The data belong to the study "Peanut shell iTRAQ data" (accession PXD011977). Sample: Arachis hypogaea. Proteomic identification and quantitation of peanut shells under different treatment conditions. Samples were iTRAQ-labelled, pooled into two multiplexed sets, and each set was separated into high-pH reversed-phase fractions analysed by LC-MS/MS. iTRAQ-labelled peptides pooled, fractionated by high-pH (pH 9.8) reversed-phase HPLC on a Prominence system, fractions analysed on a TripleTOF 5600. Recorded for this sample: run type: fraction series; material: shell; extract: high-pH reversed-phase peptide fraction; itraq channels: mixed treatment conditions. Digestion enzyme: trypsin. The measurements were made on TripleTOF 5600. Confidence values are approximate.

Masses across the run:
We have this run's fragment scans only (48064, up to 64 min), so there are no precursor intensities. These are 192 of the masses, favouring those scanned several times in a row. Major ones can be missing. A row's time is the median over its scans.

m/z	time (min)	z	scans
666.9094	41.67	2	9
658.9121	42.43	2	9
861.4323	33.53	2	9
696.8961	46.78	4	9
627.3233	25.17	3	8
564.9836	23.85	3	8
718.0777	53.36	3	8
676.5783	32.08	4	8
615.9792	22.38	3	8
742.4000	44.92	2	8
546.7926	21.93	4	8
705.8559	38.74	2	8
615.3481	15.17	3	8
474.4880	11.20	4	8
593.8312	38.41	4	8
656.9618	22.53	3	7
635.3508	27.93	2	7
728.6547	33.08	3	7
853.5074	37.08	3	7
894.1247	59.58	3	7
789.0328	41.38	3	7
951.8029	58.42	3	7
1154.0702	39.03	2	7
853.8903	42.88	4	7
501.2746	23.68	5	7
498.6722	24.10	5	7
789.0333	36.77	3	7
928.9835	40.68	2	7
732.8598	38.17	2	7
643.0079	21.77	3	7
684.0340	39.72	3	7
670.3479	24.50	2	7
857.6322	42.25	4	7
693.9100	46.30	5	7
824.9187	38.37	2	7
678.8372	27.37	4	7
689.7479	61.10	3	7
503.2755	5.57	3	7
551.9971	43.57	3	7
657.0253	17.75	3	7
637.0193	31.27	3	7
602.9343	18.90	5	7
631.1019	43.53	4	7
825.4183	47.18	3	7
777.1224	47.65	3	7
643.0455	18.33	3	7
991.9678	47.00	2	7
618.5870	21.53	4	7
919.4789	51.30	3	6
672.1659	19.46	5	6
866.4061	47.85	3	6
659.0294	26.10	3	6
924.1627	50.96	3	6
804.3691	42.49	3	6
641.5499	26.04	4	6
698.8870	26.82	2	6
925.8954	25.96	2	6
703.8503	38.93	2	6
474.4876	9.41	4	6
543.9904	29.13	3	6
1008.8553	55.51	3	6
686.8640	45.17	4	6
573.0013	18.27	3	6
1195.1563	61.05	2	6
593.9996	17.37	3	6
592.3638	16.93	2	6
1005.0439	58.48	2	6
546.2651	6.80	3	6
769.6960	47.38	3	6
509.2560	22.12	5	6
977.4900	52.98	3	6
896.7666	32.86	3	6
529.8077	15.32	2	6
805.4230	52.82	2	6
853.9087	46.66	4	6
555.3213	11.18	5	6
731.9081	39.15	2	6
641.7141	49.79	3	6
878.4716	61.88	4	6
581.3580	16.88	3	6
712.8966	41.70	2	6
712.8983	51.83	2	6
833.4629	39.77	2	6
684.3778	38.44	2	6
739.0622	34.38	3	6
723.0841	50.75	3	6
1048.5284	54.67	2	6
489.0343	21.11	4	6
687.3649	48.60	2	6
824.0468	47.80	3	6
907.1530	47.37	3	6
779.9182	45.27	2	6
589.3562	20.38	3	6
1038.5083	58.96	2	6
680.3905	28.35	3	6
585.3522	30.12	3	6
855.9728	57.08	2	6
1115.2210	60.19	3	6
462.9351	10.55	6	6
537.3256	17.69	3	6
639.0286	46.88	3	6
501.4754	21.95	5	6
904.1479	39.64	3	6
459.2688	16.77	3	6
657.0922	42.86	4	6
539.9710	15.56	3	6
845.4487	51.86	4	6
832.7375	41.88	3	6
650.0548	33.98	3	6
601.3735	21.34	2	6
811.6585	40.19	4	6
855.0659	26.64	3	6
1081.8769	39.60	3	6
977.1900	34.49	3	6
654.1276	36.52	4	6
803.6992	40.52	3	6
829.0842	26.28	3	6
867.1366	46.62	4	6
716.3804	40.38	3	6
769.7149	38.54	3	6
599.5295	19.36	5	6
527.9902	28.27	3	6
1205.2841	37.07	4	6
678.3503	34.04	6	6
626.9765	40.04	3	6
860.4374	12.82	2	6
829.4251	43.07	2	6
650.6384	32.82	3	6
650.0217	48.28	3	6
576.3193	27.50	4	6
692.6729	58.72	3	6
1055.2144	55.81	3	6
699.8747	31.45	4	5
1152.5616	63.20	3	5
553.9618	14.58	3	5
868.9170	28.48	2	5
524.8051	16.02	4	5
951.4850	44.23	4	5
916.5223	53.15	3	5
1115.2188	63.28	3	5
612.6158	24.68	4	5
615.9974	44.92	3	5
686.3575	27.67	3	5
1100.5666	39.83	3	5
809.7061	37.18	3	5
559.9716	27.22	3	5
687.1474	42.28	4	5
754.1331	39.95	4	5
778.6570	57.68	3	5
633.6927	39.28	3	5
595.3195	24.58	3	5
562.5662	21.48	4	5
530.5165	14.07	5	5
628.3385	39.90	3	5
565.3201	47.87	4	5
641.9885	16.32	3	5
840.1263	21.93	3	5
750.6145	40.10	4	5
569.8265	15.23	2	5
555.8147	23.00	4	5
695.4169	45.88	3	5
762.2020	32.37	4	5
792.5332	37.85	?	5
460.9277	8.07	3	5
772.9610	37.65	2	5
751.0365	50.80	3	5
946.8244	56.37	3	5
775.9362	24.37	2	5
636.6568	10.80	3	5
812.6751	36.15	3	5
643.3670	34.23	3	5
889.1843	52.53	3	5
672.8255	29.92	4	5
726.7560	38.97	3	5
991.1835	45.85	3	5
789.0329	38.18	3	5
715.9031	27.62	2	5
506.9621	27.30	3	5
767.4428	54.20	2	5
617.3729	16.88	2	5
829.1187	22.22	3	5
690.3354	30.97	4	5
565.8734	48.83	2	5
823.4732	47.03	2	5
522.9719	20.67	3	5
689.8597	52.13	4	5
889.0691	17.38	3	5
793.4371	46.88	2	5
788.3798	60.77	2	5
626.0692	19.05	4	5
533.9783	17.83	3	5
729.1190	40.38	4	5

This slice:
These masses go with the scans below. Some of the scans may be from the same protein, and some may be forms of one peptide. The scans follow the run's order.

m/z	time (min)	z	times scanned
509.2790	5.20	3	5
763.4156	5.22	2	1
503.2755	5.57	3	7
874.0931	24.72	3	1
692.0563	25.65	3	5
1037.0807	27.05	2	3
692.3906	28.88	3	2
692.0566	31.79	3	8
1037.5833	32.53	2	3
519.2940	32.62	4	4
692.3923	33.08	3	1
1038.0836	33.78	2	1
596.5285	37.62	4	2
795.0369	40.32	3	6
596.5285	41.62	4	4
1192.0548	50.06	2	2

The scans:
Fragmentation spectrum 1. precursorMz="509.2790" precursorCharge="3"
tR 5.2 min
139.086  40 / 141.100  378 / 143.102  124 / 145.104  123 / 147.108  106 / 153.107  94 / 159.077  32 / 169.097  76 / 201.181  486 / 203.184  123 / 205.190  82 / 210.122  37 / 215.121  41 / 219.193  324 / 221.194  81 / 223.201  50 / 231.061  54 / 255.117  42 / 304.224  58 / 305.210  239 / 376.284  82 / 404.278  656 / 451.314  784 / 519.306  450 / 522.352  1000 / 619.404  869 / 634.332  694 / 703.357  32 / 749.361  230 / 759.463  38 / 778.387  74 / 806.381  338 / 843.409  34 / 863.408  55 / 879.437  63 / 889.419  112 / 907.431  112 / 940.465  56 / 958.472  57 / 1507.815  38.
Assignment: [iTRAQ8plex]-VDDN[Deamidated]GTPAK[iTRAQ8plex] (99%)
Protein: Alpha-methyl-mannoside-specific lectin (Q70DJ5)
Peak identities: PA-CO internal (141.100) | GT internal (159.077) | PA internal (169.097) | DD internal (231.061) | whole tag (305.210) | a1 (376.284) | b1 (404.278) | y1 (451.314) | b2 (519.306) | y2 (522.352) | y3 (619.404) | b3 (634.332) | b4 (749.361) | y5-H2O (759.463) | a5 (778.387) | b5 (806.381) | a6 (879.437) | b6-H2O (889.419) | b6 (907.431)

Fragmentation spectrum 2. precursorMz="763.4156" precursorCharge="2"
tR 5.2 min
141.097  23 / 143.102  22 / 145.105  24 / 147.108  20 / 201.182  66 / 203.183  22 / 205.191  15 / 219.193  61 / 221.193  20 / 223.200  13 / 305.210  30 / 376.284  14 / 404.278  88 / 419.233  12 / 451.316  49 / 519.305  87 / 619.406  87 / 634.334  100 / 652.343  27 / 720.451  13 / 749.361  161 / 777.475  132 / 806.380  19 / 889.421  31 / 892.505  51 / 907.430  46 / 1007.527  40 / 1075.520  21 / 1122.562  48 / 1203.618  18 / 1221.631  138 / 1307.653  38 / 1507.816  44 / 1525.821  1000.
Same neutral mass as scan 1, at another charge and at about the same time. Shared peaks include that scan's b1, b2, b3, b4, b5, b6, y1 and y3.
Assignment: [iTRAQ8plex]-VDDN[Deamidated]GTPAK[iTRAQ8plex] (99%)
Protein: Alpha-methyl-mannoside-specific lectin (Q70DJ5)
Peak identities: whole tag (305.210) | a1 (376.284) | b1 (404.278) | y1 (451.316) | b2 (519.305) | y3 (619.406) | b3 (634.334) | y4 (720.451) | b4 (749.361) | y5 (777.475) | b5 (806.380) | b6-H2O (889.421) | y6 (892.505) | b6 (907.430) | y7 (1007.527) | b8 (1075.520) | y8 (1122.562) | prec (1525.821)

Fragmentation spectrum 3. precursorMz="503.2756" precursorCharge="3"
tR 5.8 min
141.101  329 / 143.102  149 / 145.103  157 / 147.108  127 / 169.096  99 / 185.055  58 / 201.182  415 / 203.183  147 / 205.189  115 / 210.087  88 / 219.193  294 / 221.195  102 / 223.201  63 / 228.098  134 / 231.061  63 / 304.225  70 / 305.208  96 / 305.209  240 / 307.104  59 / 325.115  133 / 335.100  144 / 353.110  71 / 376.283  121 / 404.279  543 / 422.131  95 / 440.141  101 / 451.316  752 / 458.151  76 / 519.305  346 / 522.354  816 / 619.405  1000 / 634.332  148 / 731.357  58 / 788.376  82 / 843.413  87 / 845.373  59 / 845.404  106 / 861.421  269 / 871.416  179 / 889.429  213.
Relative to scan 1, this peptide measures about 18.01 Da lighter. Recurring here: that scan's b1, b2, b3, y1, y2 and y3. Moved by the same mass: scan 1's b4 to 731.357, b5 to 788.376.
Assignment: [iTRAQ8plex]-VDDN[Ammonia-loss]GTPAK[iTRAQ8plex] (75%)
Protein: Alpha-methyl-mannoside-specific lectin (Q70DJ5), if the peptide is right
Peak identities: PA-CO internal (141.101) | PA internal (169.096) | DD internal (231.061) | whole tag (305.209) | a1 (376.283) | b1 (404.279) | y1 (451.316) | b2 (519.305) | y2 (522.354) | y3 (619.405) | b3 (634.332) | b4 (731.357) | b5 (788.376) | b6-H2O (871.416)

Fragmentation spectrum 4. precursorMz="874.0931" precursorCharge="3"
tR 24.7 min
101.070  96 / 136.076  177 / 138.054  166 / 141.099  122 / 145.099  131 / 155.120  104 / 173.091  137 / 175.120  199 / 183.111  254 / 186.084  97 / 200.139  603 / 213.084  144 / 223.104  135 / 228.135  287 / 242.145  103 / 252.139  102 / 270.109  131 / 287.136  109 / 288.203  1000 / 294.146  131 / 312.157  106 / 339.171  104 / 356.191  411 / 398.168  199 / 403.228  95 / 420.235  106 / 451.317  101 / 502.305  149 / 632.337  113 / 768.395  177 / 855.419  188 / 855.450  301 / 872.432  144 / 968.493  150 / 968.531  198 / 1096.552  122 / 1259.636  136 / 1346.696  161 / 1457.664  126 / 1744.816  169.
Assignment: NLQVTASYPDGQSYQLSHEVDLR (99%)
Protein: a variant or close relative of Alpha-methyl-mannoside-specific lectin (Q70DJ5)
Peak identities: imm. Q (101.070) | imm. Y (136.076) | TA-CO internal (145.099) | TA internal (173.091) | y1 (175.120) | a2 (200.139) | b2 (228.135) | PDG internal (270.109) | y2 (288.203) | b3-NH3 (339.171) | b3 (356.191) | PDGQ internal (398.168) | y3 (403.228) | y4 (502.305) | y6 (768.395) | y7 (855.419) | y15^2+ (872.432) | y8 (968.531) | y10 (1259.636) | y11 (1346.696)

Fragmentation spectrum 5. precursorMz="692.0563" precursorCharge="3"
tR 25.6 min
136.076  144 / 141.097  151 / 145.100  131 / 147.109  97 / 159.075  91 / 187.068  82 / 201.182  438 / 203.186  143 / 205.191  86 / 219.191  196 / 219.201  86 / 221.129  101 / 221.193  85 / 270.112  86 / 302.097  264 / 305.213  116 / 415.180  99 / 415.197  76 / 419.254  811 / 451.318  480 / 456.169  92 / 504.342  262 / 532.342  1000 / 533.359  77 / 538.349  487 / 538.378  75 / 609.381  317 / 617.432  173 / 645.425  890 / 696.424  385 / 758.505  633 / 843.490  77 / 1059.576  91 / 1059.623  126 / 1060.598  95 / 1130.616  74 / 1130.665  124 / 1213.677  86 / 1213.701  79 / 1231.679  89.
Assignment: [iTRAQ8plex]-NLILQ[Deamidated]GDATFSASK[iTRAQ8plex] (80%); [iTRAQ8plex]-NLILQGDATFSASK[iTRAQ8plex] at M+1 (5%)
A deamidated peptide is hard to tell from a heavier isotope of the unmodified one.
Protein: Alpha-methyl-mannoside-specific lectin (Q70DJ5)
Peak identities for the first candidate: SA internal (159.075) | Q[Deamidated]GD internal (302.097) | whole tag (305.213) | LQ[Deamidated]GD internal (415.180) | b1 (419.254) | y1 (451.318) | a2 (504.342) | b2 (532.342) | y2 (538.349) | y3 (609.381) | a3 (617.432) | b3 (645.425) | y4 (696.424) | b4 (758.505) | y5 (843.490) | b8 (1130.616) | b9-H2O (1213.677) | b9 (1231.679)

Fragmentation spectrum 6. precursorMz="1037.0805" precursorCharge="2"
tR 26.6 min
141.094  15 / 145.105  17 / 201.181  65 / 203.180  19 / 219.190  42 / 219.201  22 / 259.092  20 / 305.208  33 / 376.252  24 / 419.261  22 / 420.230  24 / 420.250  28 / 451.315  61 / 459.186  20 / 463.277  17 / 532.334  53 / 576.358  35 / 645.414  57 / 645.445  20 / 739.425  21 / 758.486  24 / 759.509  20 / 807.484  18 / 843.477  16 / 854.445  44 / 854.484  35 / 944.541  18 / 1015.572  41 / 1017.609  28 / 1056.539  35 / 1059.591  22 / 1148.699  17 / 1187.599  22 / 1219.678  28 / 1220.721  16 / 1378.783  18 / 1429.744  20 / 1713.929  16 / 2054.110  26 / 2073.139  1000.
Assignment: [iTRAQ8plex]-NLILQGDATFSASK[iTRAQ8plex] (90%)
Protein: Alpha-methyl-mannoside-specific lectin (Q70DJ5)
Peak identities: whole tag (305.208) | b1 (419.261) | y1 (451.315) | b2 (532.334) | b3 (645.414) | b4 (758.486) | y5 (843.477) | y6 (944.541) | y7 (1015.572) | y9 (1187.599)

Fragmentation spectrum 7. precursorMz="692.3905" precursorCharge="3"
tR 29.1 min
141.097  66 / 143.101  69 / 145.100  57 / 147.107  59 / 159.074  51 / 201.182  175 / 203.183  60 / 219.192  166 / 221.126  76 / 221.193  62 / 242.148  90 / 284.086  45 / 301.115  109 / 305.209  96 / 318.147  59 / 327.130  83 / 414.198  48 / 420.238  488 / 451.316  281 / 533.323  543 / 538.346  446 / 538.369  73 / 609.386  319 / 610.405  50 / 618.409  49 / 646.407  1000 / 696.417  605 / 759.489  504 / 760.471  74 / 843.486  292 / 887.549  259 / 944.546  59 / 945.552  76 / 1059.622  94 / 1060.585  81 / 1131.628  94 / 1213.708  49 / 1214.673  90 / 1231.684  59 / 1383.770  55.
Assignment: [iTRAQ8plex]-N[Deamidated]LILQGDATFSASK[iTRAQ8plex] at M+1 (85%)
Protein: Alpha-methyl-mannoside-specific lectin (Q70DJ5)
Peak identities: SA internal (159.074) | LQ internal (242.148) | QGD internal (301.115) | whole tag (305.209) | LQGD internal (414.198) | b1 (420.238) | y1 (451.316) | b2 (533.323) | y2 (538.346) | y3 (609.386) | a3 (618.409) | b3 (646.407) | y4 (696.417) | b4 (759.489) | y5 (843.486) | b5 (887.549) | b9 (1231.684)

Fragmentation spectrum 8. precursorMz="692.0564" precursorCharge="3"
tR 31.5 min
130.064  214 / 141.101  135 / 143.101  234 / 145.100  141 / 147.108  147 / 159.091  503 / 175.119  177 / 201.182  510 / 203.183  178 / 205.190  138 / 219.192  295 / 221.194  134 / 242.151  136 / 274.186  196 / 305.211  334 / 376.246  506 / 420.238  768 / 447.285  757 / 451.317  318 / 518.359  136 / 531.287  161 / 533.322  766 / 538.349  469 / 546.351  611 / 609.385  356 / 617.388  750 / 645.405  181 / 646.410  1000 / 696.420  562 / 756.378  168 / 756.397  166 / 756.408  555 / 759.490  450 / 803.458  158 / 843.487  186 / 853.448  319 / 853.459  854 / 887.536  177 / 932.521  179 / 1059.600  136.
Compared with scan 6, this peptide measures about 1.00 Da heavier. Recurring here: that scan's y1 and y5. Shifted by that mass: scan 6's b2 to 533.322, b3 to 646.410, b4 to 759.490.
Assignment: [iTRAQ8plex]-N[Deamidated]LILQGDATFSASK[iTRAQ8plex] (99%)
Protein: Alpha-methyl-mannoside-specific lectin (Q70DJ5)
Peak identities: whole tag (305.211) | b1 (420.238) | y1 (451.317) | b2 (533.322) | y2 (538.349) | y3 (609.385) | b3 (646.410) | y4 (696.420) | b4 (759.490) | y5 (843.487) | b7 (1059.600)

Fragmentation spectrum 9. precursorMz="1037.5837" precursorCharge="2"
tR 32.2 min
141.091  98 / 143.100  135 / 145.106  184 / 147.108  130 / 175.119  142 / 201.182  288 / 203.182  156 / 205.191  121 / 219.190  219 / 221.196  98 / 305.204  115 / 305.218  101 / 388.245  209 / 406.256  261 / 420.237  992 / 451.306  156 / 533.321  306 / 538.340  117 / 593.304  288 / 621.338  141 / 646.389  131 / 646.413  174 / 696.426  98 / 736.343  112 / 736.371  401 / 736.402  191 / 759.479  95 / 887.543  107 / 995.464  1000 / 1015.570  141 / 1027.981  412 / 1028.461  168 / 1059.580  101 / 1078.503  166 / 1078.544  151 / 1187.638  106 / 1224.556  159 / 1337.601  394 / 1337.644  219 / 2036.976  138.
The same neutral mass as scan 8, in a different charge state. Recurring here: scan 8's b1, b2, b3, b4, b7, y2 and y4.
Assignment: [iTRAQ8plex]-N[Deamidated]LILQGDATFSASK[iTRAQ8plex] (99%)
Protein: Alpha-methyl-mannoside-specific lectin (Q70DJ5)
Peak identities: b1 (420.237) | b2 (533.321) | y2 (538.340) | b3 (646.413) | y4 (696.426) | b4 (759.479) | b5 (887.543) | y7 (1015.570) | b7 (1059.580) | y9 (1187.638)

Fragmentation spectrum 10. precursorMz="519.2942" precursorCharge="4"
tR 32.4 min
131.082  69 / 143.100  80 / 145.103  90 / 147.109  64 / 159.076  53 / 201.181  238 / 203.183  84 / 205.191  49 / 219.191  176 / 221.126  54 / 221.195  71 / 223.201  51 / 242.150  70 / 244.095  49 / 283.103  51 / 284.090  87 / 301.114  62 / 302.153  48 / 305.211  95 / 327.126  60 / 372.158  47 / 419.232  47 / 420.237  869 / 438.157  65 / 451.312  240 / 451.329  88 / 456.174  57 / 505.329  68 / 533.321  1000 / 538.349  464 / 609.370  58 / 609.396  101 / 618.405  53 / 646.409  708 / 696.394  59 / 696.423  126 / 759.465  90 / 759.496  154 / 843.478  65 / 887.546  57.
Same neutral mass as scan 8, at another charge. The peaks in common include that scan's b2, b3, b4, y1, y2, y3, y4 and y5.
Assignment: [iTRAQ8plex]-N[Deamidated]LILQGDATFSASK[iTRAQ8plex] (99%)
Protein: Alpha-methyl-mannoside-specific lectin (Q70DJ5)
Peak identities: SA-CO internal (131.082) | SA internal (159.076) | LQ internal (242.150) | QGD internal (301.114) | whole tag (305.211) | b1 (420.237) | y1 (451.312) | a2 (505.329) | b2 (533.321) | y2 (538.349) | y3 (609.396) | a3 (618.405) | b3 (646.409) | y4 (696.423) | b4 (759.496) | y5 (843.478) | b5 (887.546)

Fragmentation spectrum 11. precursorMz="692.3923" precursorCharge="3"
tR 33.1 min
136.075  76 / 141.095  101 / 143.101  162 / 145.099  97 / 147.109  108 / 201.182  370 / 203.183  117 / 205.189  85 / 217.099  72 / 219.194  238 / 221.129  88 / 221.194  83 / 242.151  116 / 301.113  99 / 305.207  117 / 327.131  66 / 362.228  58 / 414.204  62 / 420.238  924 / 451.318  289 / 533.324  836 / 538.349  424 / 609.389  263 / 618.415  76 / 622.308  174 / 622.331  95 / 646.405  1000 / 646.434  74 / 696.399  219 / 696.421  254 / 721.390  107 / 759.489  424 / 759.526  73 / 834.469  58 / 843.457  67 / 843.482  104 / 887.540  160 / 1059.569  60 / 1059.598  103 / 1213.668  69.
Assignment: [iTRAQ8plex]-N[Deamidated]LILQGDATFSASK[iTRAQ8plex] at M+1 (90%)
Protein: Alpha-methyl-mannoside-specific lectin (Q70DJ5)
Peak identities: LQ internal (242.151) | QGD internal (301.113) | b1 (420.238) | y1 (451.318) | b2 (533.324) | y2 (538.349) | y3 (609.389) | a3 (618.415) | b3 (646.405) | y4 (696.421) | b4 (759.489) | y5 (843.482) | b5 (887.540) | b7 (1059.598) | b9-H2O (1213.668)

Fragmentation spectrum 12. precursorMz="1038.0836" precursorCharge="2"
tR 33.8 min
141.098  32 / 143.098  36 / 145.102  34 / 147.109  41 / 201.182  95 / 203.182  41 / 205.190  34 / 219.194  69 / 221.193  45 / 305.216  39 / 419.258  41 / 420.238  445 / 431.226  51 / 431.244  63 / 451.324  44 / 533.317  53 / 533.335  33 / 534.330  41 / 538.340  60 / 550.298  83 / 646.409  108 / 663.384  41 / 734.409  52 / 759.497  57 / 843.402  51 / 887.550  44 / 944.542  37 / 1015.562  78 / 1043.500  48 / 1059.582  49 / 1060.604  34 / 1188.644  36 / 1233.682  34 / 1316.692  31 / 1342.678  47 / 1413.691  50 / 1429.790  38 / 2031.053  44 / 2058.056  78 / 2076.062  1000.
Assignment: [iTRAQ8plex]-N[Deamidated]LILQGDATFSASK[iTRAQ8plex] at M+1 (90%)
Protein: Alpha-methyl-mannoside-specific lectin (Q70DJ5)
Peak identities: b1 (420.238) | y1 (451.324) | b2 (533.317) | y2 (538.340) | b3 (646.409) | b4 (759.497) | b5 (887.550) | y6 (944.542) | y7 (1015.562) | b7 (1059.582)

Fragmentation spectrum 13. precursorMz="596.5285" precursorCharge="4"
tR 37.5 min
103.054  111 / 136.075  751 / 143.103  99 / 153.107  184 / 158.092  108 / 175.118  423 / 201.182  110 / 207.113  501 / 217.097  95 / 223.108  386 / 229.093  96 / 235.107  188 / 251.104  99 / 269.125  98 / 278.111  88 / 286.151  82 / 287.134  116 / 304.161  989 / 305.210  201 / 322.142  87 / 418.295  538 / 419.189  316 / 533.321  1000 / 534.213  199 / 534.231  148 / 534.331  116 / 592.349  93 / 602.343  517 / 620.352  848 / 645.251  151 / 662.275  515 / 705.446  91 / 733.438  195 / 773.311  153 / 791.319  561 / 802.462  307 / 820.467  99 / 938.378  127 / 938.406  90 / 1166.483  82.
Assignment: [iTRAQ8plex]-LDSLSFSYNNFEQDDER (99%)
Protein: a variant or close relative of Alpha-methyl-mannoside-specific lectin (Q70DJ5)
Peak identities: imm. Y (136.075) | y1-NH3 (158.092) | y1 (175.118) | SF-CO internal (207.113) | SF-H2O internal (217.097) | NN internal (229.093) | SF internal (235.107) | YN internal (278.111) | y2-H2O (286.151) | y2-NH3 (287.134) | y2 (304.161) | whole tag (305.210) | b1 (418.295) | y3 (419.189) | b2 (533.321) | y4 (534.213) | a3 (592.349) | b3-H2O (602.343) | b3 (620.352) | y5-NH3 (645.251) | y5 (662.275) | a4 (705.446) | b4 (733.438) | y6-H2O (773.311) | y6 (791.319) | b5-H2O (802.462) | b5 (820.467) | y7 (938.378) | y9 (1166.483)

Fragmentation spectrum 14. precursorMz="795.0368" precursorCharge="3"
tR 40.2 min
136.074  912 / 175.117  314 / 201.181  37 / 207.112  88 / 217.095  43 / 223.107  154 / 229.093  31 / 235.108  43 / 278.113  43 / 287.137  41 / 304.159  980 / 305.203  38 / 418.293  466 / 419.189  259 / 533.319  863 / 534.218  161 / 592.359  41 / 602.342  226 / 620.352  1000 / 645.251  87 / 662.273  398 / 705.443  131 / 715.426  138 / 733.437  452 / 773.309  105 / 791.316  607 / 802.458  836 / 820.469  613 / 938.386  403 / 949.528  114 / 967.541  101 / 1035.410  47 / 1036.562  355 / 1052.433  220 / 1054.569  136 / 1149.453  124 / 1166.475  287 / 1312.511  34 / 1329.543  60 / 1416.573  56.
Same neutral mass as scan 13, at another charge, but 3 min later. Recurring here: that scan's y1, y2, y3, y4, y5, y6, y7 and y9.
Assignment: [iTRAQ8plex]-LDSLSFSYNNFEQDDER (99%)
Protein: a variant or close relative of Alpha-methyl-mannoside-specific lectin (Q70DJ5)
Peak identities: imm. Y (136.074) | y1 (175.117) | SF-CO internal (207.112) | SF-H2O internal (217.095) | NN internal (229.093) | SF internal (235.108) | YN internal (278.113) | y2-NH3 (287.137) | y2 (304.159) | b1 (418.293) | y3 (419.189) | b2 (533.319) | y4 (534.218) | a3 (592.359) | b3-H2O (602.342) | b3 (620.352) | y5-NH3 (645.251) | y5 (662.273) | a4 (705.443) | b4-H2O (715.426) | b4 (733.437) | y6-H2O (773.309) | y6 (791.316) | b5-H2O (802.458) | b5 (820.469) | y7 (938.386) | b6-H2O (949.528) | b6 (967.541) | y8-NH3 (1035.410) | b7-H2O (1036.562) | y8 (1052.433) | b7 (1054.569) | y9-NH3 (1149.453) | y9 (1166.475) | y10-NH3 (1312.511) | y10 (1329.543) | y11 (1416.573)

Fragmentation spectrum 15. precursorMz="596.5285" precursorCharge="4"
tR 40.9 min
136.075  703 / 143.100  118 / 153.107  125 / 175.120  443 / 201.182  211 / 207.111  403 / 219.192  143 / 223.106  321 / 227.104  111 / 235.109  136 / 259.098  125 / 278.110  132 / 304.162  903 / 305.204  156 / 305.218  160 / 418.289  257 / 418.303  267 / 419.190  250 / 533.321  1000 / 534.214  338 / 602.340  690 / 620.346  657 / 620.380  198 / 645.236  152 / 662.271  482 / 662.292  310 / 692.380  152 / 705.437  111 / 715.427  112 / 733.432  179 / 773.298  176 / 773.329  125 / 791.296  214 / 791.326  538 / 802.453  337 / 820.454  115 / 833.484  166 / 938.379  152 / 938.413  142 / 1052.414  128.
The same precursor as scan 13, but 3 min later. The peaks in common include that scan's b4, y1, y2, y3, y4, y5, y6 and y7.
Assignment: [iTRAQ8plex]-LDSLSFSYNNFEQDDER (99%)
Protein: a variant or close relative of Alpha-methyl-mannoside-specific lectin (Q70DJ5)
Peak identities: imm. Y (136.075) | y1 (175.120) | y4-NH3^2+ (259.098) | YN internal (278.110) | y2 (304.162) | b1 (418.303) | y3 (419.190) | b2 (533.321) | y4 (534.214) | b3-H2O (602.340) | b3 (620.346) | y5-NH3 (645.236) | y5 (662.271) | b4-H2O (715.427) | b4 (733.432) | y6-H2O (773.298) | y12-H2O^2+ (773.329) | y6 (791.326) | b5-H2O (802.453) | y7 (938.379) | y8 (1052.414)

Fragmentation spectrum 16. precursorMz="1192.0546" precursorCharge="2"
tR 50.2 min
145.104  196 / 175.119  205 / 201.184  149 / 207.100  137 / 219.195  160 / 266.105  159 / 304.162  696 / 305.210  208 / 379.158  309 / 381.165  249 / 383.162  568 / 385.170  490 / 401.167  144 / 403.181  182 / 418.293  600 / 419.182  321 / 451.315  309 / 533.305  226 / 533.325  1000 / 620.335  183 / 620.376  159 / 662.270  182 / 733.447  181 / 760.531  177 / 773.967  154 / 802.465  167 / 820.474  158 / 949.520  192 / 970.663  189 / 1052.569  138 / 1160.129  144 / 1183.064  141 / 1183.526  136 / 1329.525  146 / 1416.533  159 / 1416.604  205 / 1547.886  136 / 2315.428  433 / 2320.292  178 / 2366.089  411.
Same neutral mass as scan 14, at another charge, but 10 min later. The peaks in common include that scan's b2, b4, b5, y1, y2, y3, y5 and y10.
Assignment: [iTRAQ8plex]-LDSLSFSYNNFEQDDER (99%)
Protein: a variant or close relative of Alpha-methyl-mannoside-specific lectin (Q70DJ5)
Peak identities: y1 (175.119) | y2 (304.162) | whole tag (305.210) | DSLS internal (403.181) | b1 (418.293) | y3 (419.182) | b2 (533.325) | y5 (662.270) | b4 (733.447) | b5-H2O (802.465) | b5 (820.474) | b6-H2O (949.520) | prec-H2O^2+ (1183.064) | prec-NH3^2+ (1183.526) | y10 (1329.525)

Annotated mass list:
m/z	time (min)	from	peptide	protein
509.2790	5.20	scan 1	[iTRAQ8plex]-VDDN[Deamidated]GTPAK[iTRAQ8plex]	Alpha-methyl-mannoside-specific lectin (Q70DJ5)
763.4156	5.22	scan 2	[iTRAQ8plex]-VDDN[Deamidated]GTPAK[iTRAQ8plex]	Alpha-methyl-mannoside-specific lectin (Q70DJ5)
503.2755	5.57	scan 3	[iTRAQ8plex]-VDDN[Ammonia-loss]GTPAK[iTRAQ8plex] (uncertain)	Alpha-methyl-mannoside-specific lectin (Q70DJ5), if the peptide is right
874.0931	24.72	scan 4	NLQVTASYPDGQSYQLSHEVDLR	a variant or close relative of Alpha-methyl-mannoside-specific lectin (Q70DJ5)
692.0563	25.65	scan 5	[iTRAQ8plex]-NLILQ[Deamidated]GDATFSASK[iTRAQ8plex] (uncertain)	Alpha-methyl-mannoside-specific lectin (Q70DJ5)
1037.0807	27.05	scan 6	[iTRAQ8plex]-NLILQGDATFSASK[iTRAQ8plex]	Alpha-methyl-mannoside-specific lectin (Q70DJ5)
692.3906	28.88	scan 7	[iTRAQ8plex]-N[Deamidated]LILQGDATFSASK[iTRAQ8plex] at M+1	Alpha-methyl-mannoside-specific lectin (Q70DJ5)
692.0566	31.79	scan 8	[iTRAQ8plex]-N[Deamidated]LILQGDATFSASK[iTRAQ8plex]	Alpha-methyl-mannoside-specific lectin (Q70DJ5)
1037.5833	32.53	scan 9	[iTRAQ8plex]-N[Deamidated]LILQGDATFSASK[iTRAQ8plex]	Alpha-methyl-mannoside-specific lectin (Q70DJ5)
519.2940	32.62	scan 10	[iTRAQ8plex]-N[Deamidated]LILQGDATFSASK[iTRAQ8plex]	Alpha-methyl-mannoside-specific lectin (Q70DJ5)
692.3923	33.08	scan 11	[iTRAQ8plex]-N[Deamidated]LILQGDATFSASK[iTRAQ8plex] at M+1	Alpha-methyl-mannoside-specific lectin (Q70DJ5)
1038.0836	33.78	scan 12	[iTRAQ8plex]-N[Deamidated]LILQGDATFSASK[iTRAQ8plex] at M+1	Alpha-methyl-mannoside-specific lectin (Q70DJ5)
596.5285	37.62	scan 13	[iTRAQ8plex]-LDSLSFSYNNFEQDDER	a variant or close relative of Alpha-methyl-mannoside-specific lectin (Q70DJ5)
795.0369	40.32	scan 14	[iTRAQ8plex]-LDSLSFSYNNFEQDDER	a variant or close relative of Alpha-methyl-mannoside-specific lectin (Q70DJ5)
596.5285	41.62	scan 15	[iTRAQ8plex]-LDSLSFSYNNFEQDDER	a variant or close relative of Alpha-methyl-mannoside-specific lectin (Q70DJ5)
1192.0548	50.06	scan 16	[iTRAQ8plex]-LDSLSFSYNNFEQDDER	a variant or close relative of Alpha-methyl-mannoside-specific lectin (Q70DJ5)

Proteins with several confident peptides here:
- Scans 1, 2, 4, 5, 6, 7, 8, 9, 10, 11, 12, 13, 14, 15 and 16: 4 peptides of Alpha-methyl-mannoside-specific lectin (Q70DJ5) or of its close relatives. Scan 3 may belong here too.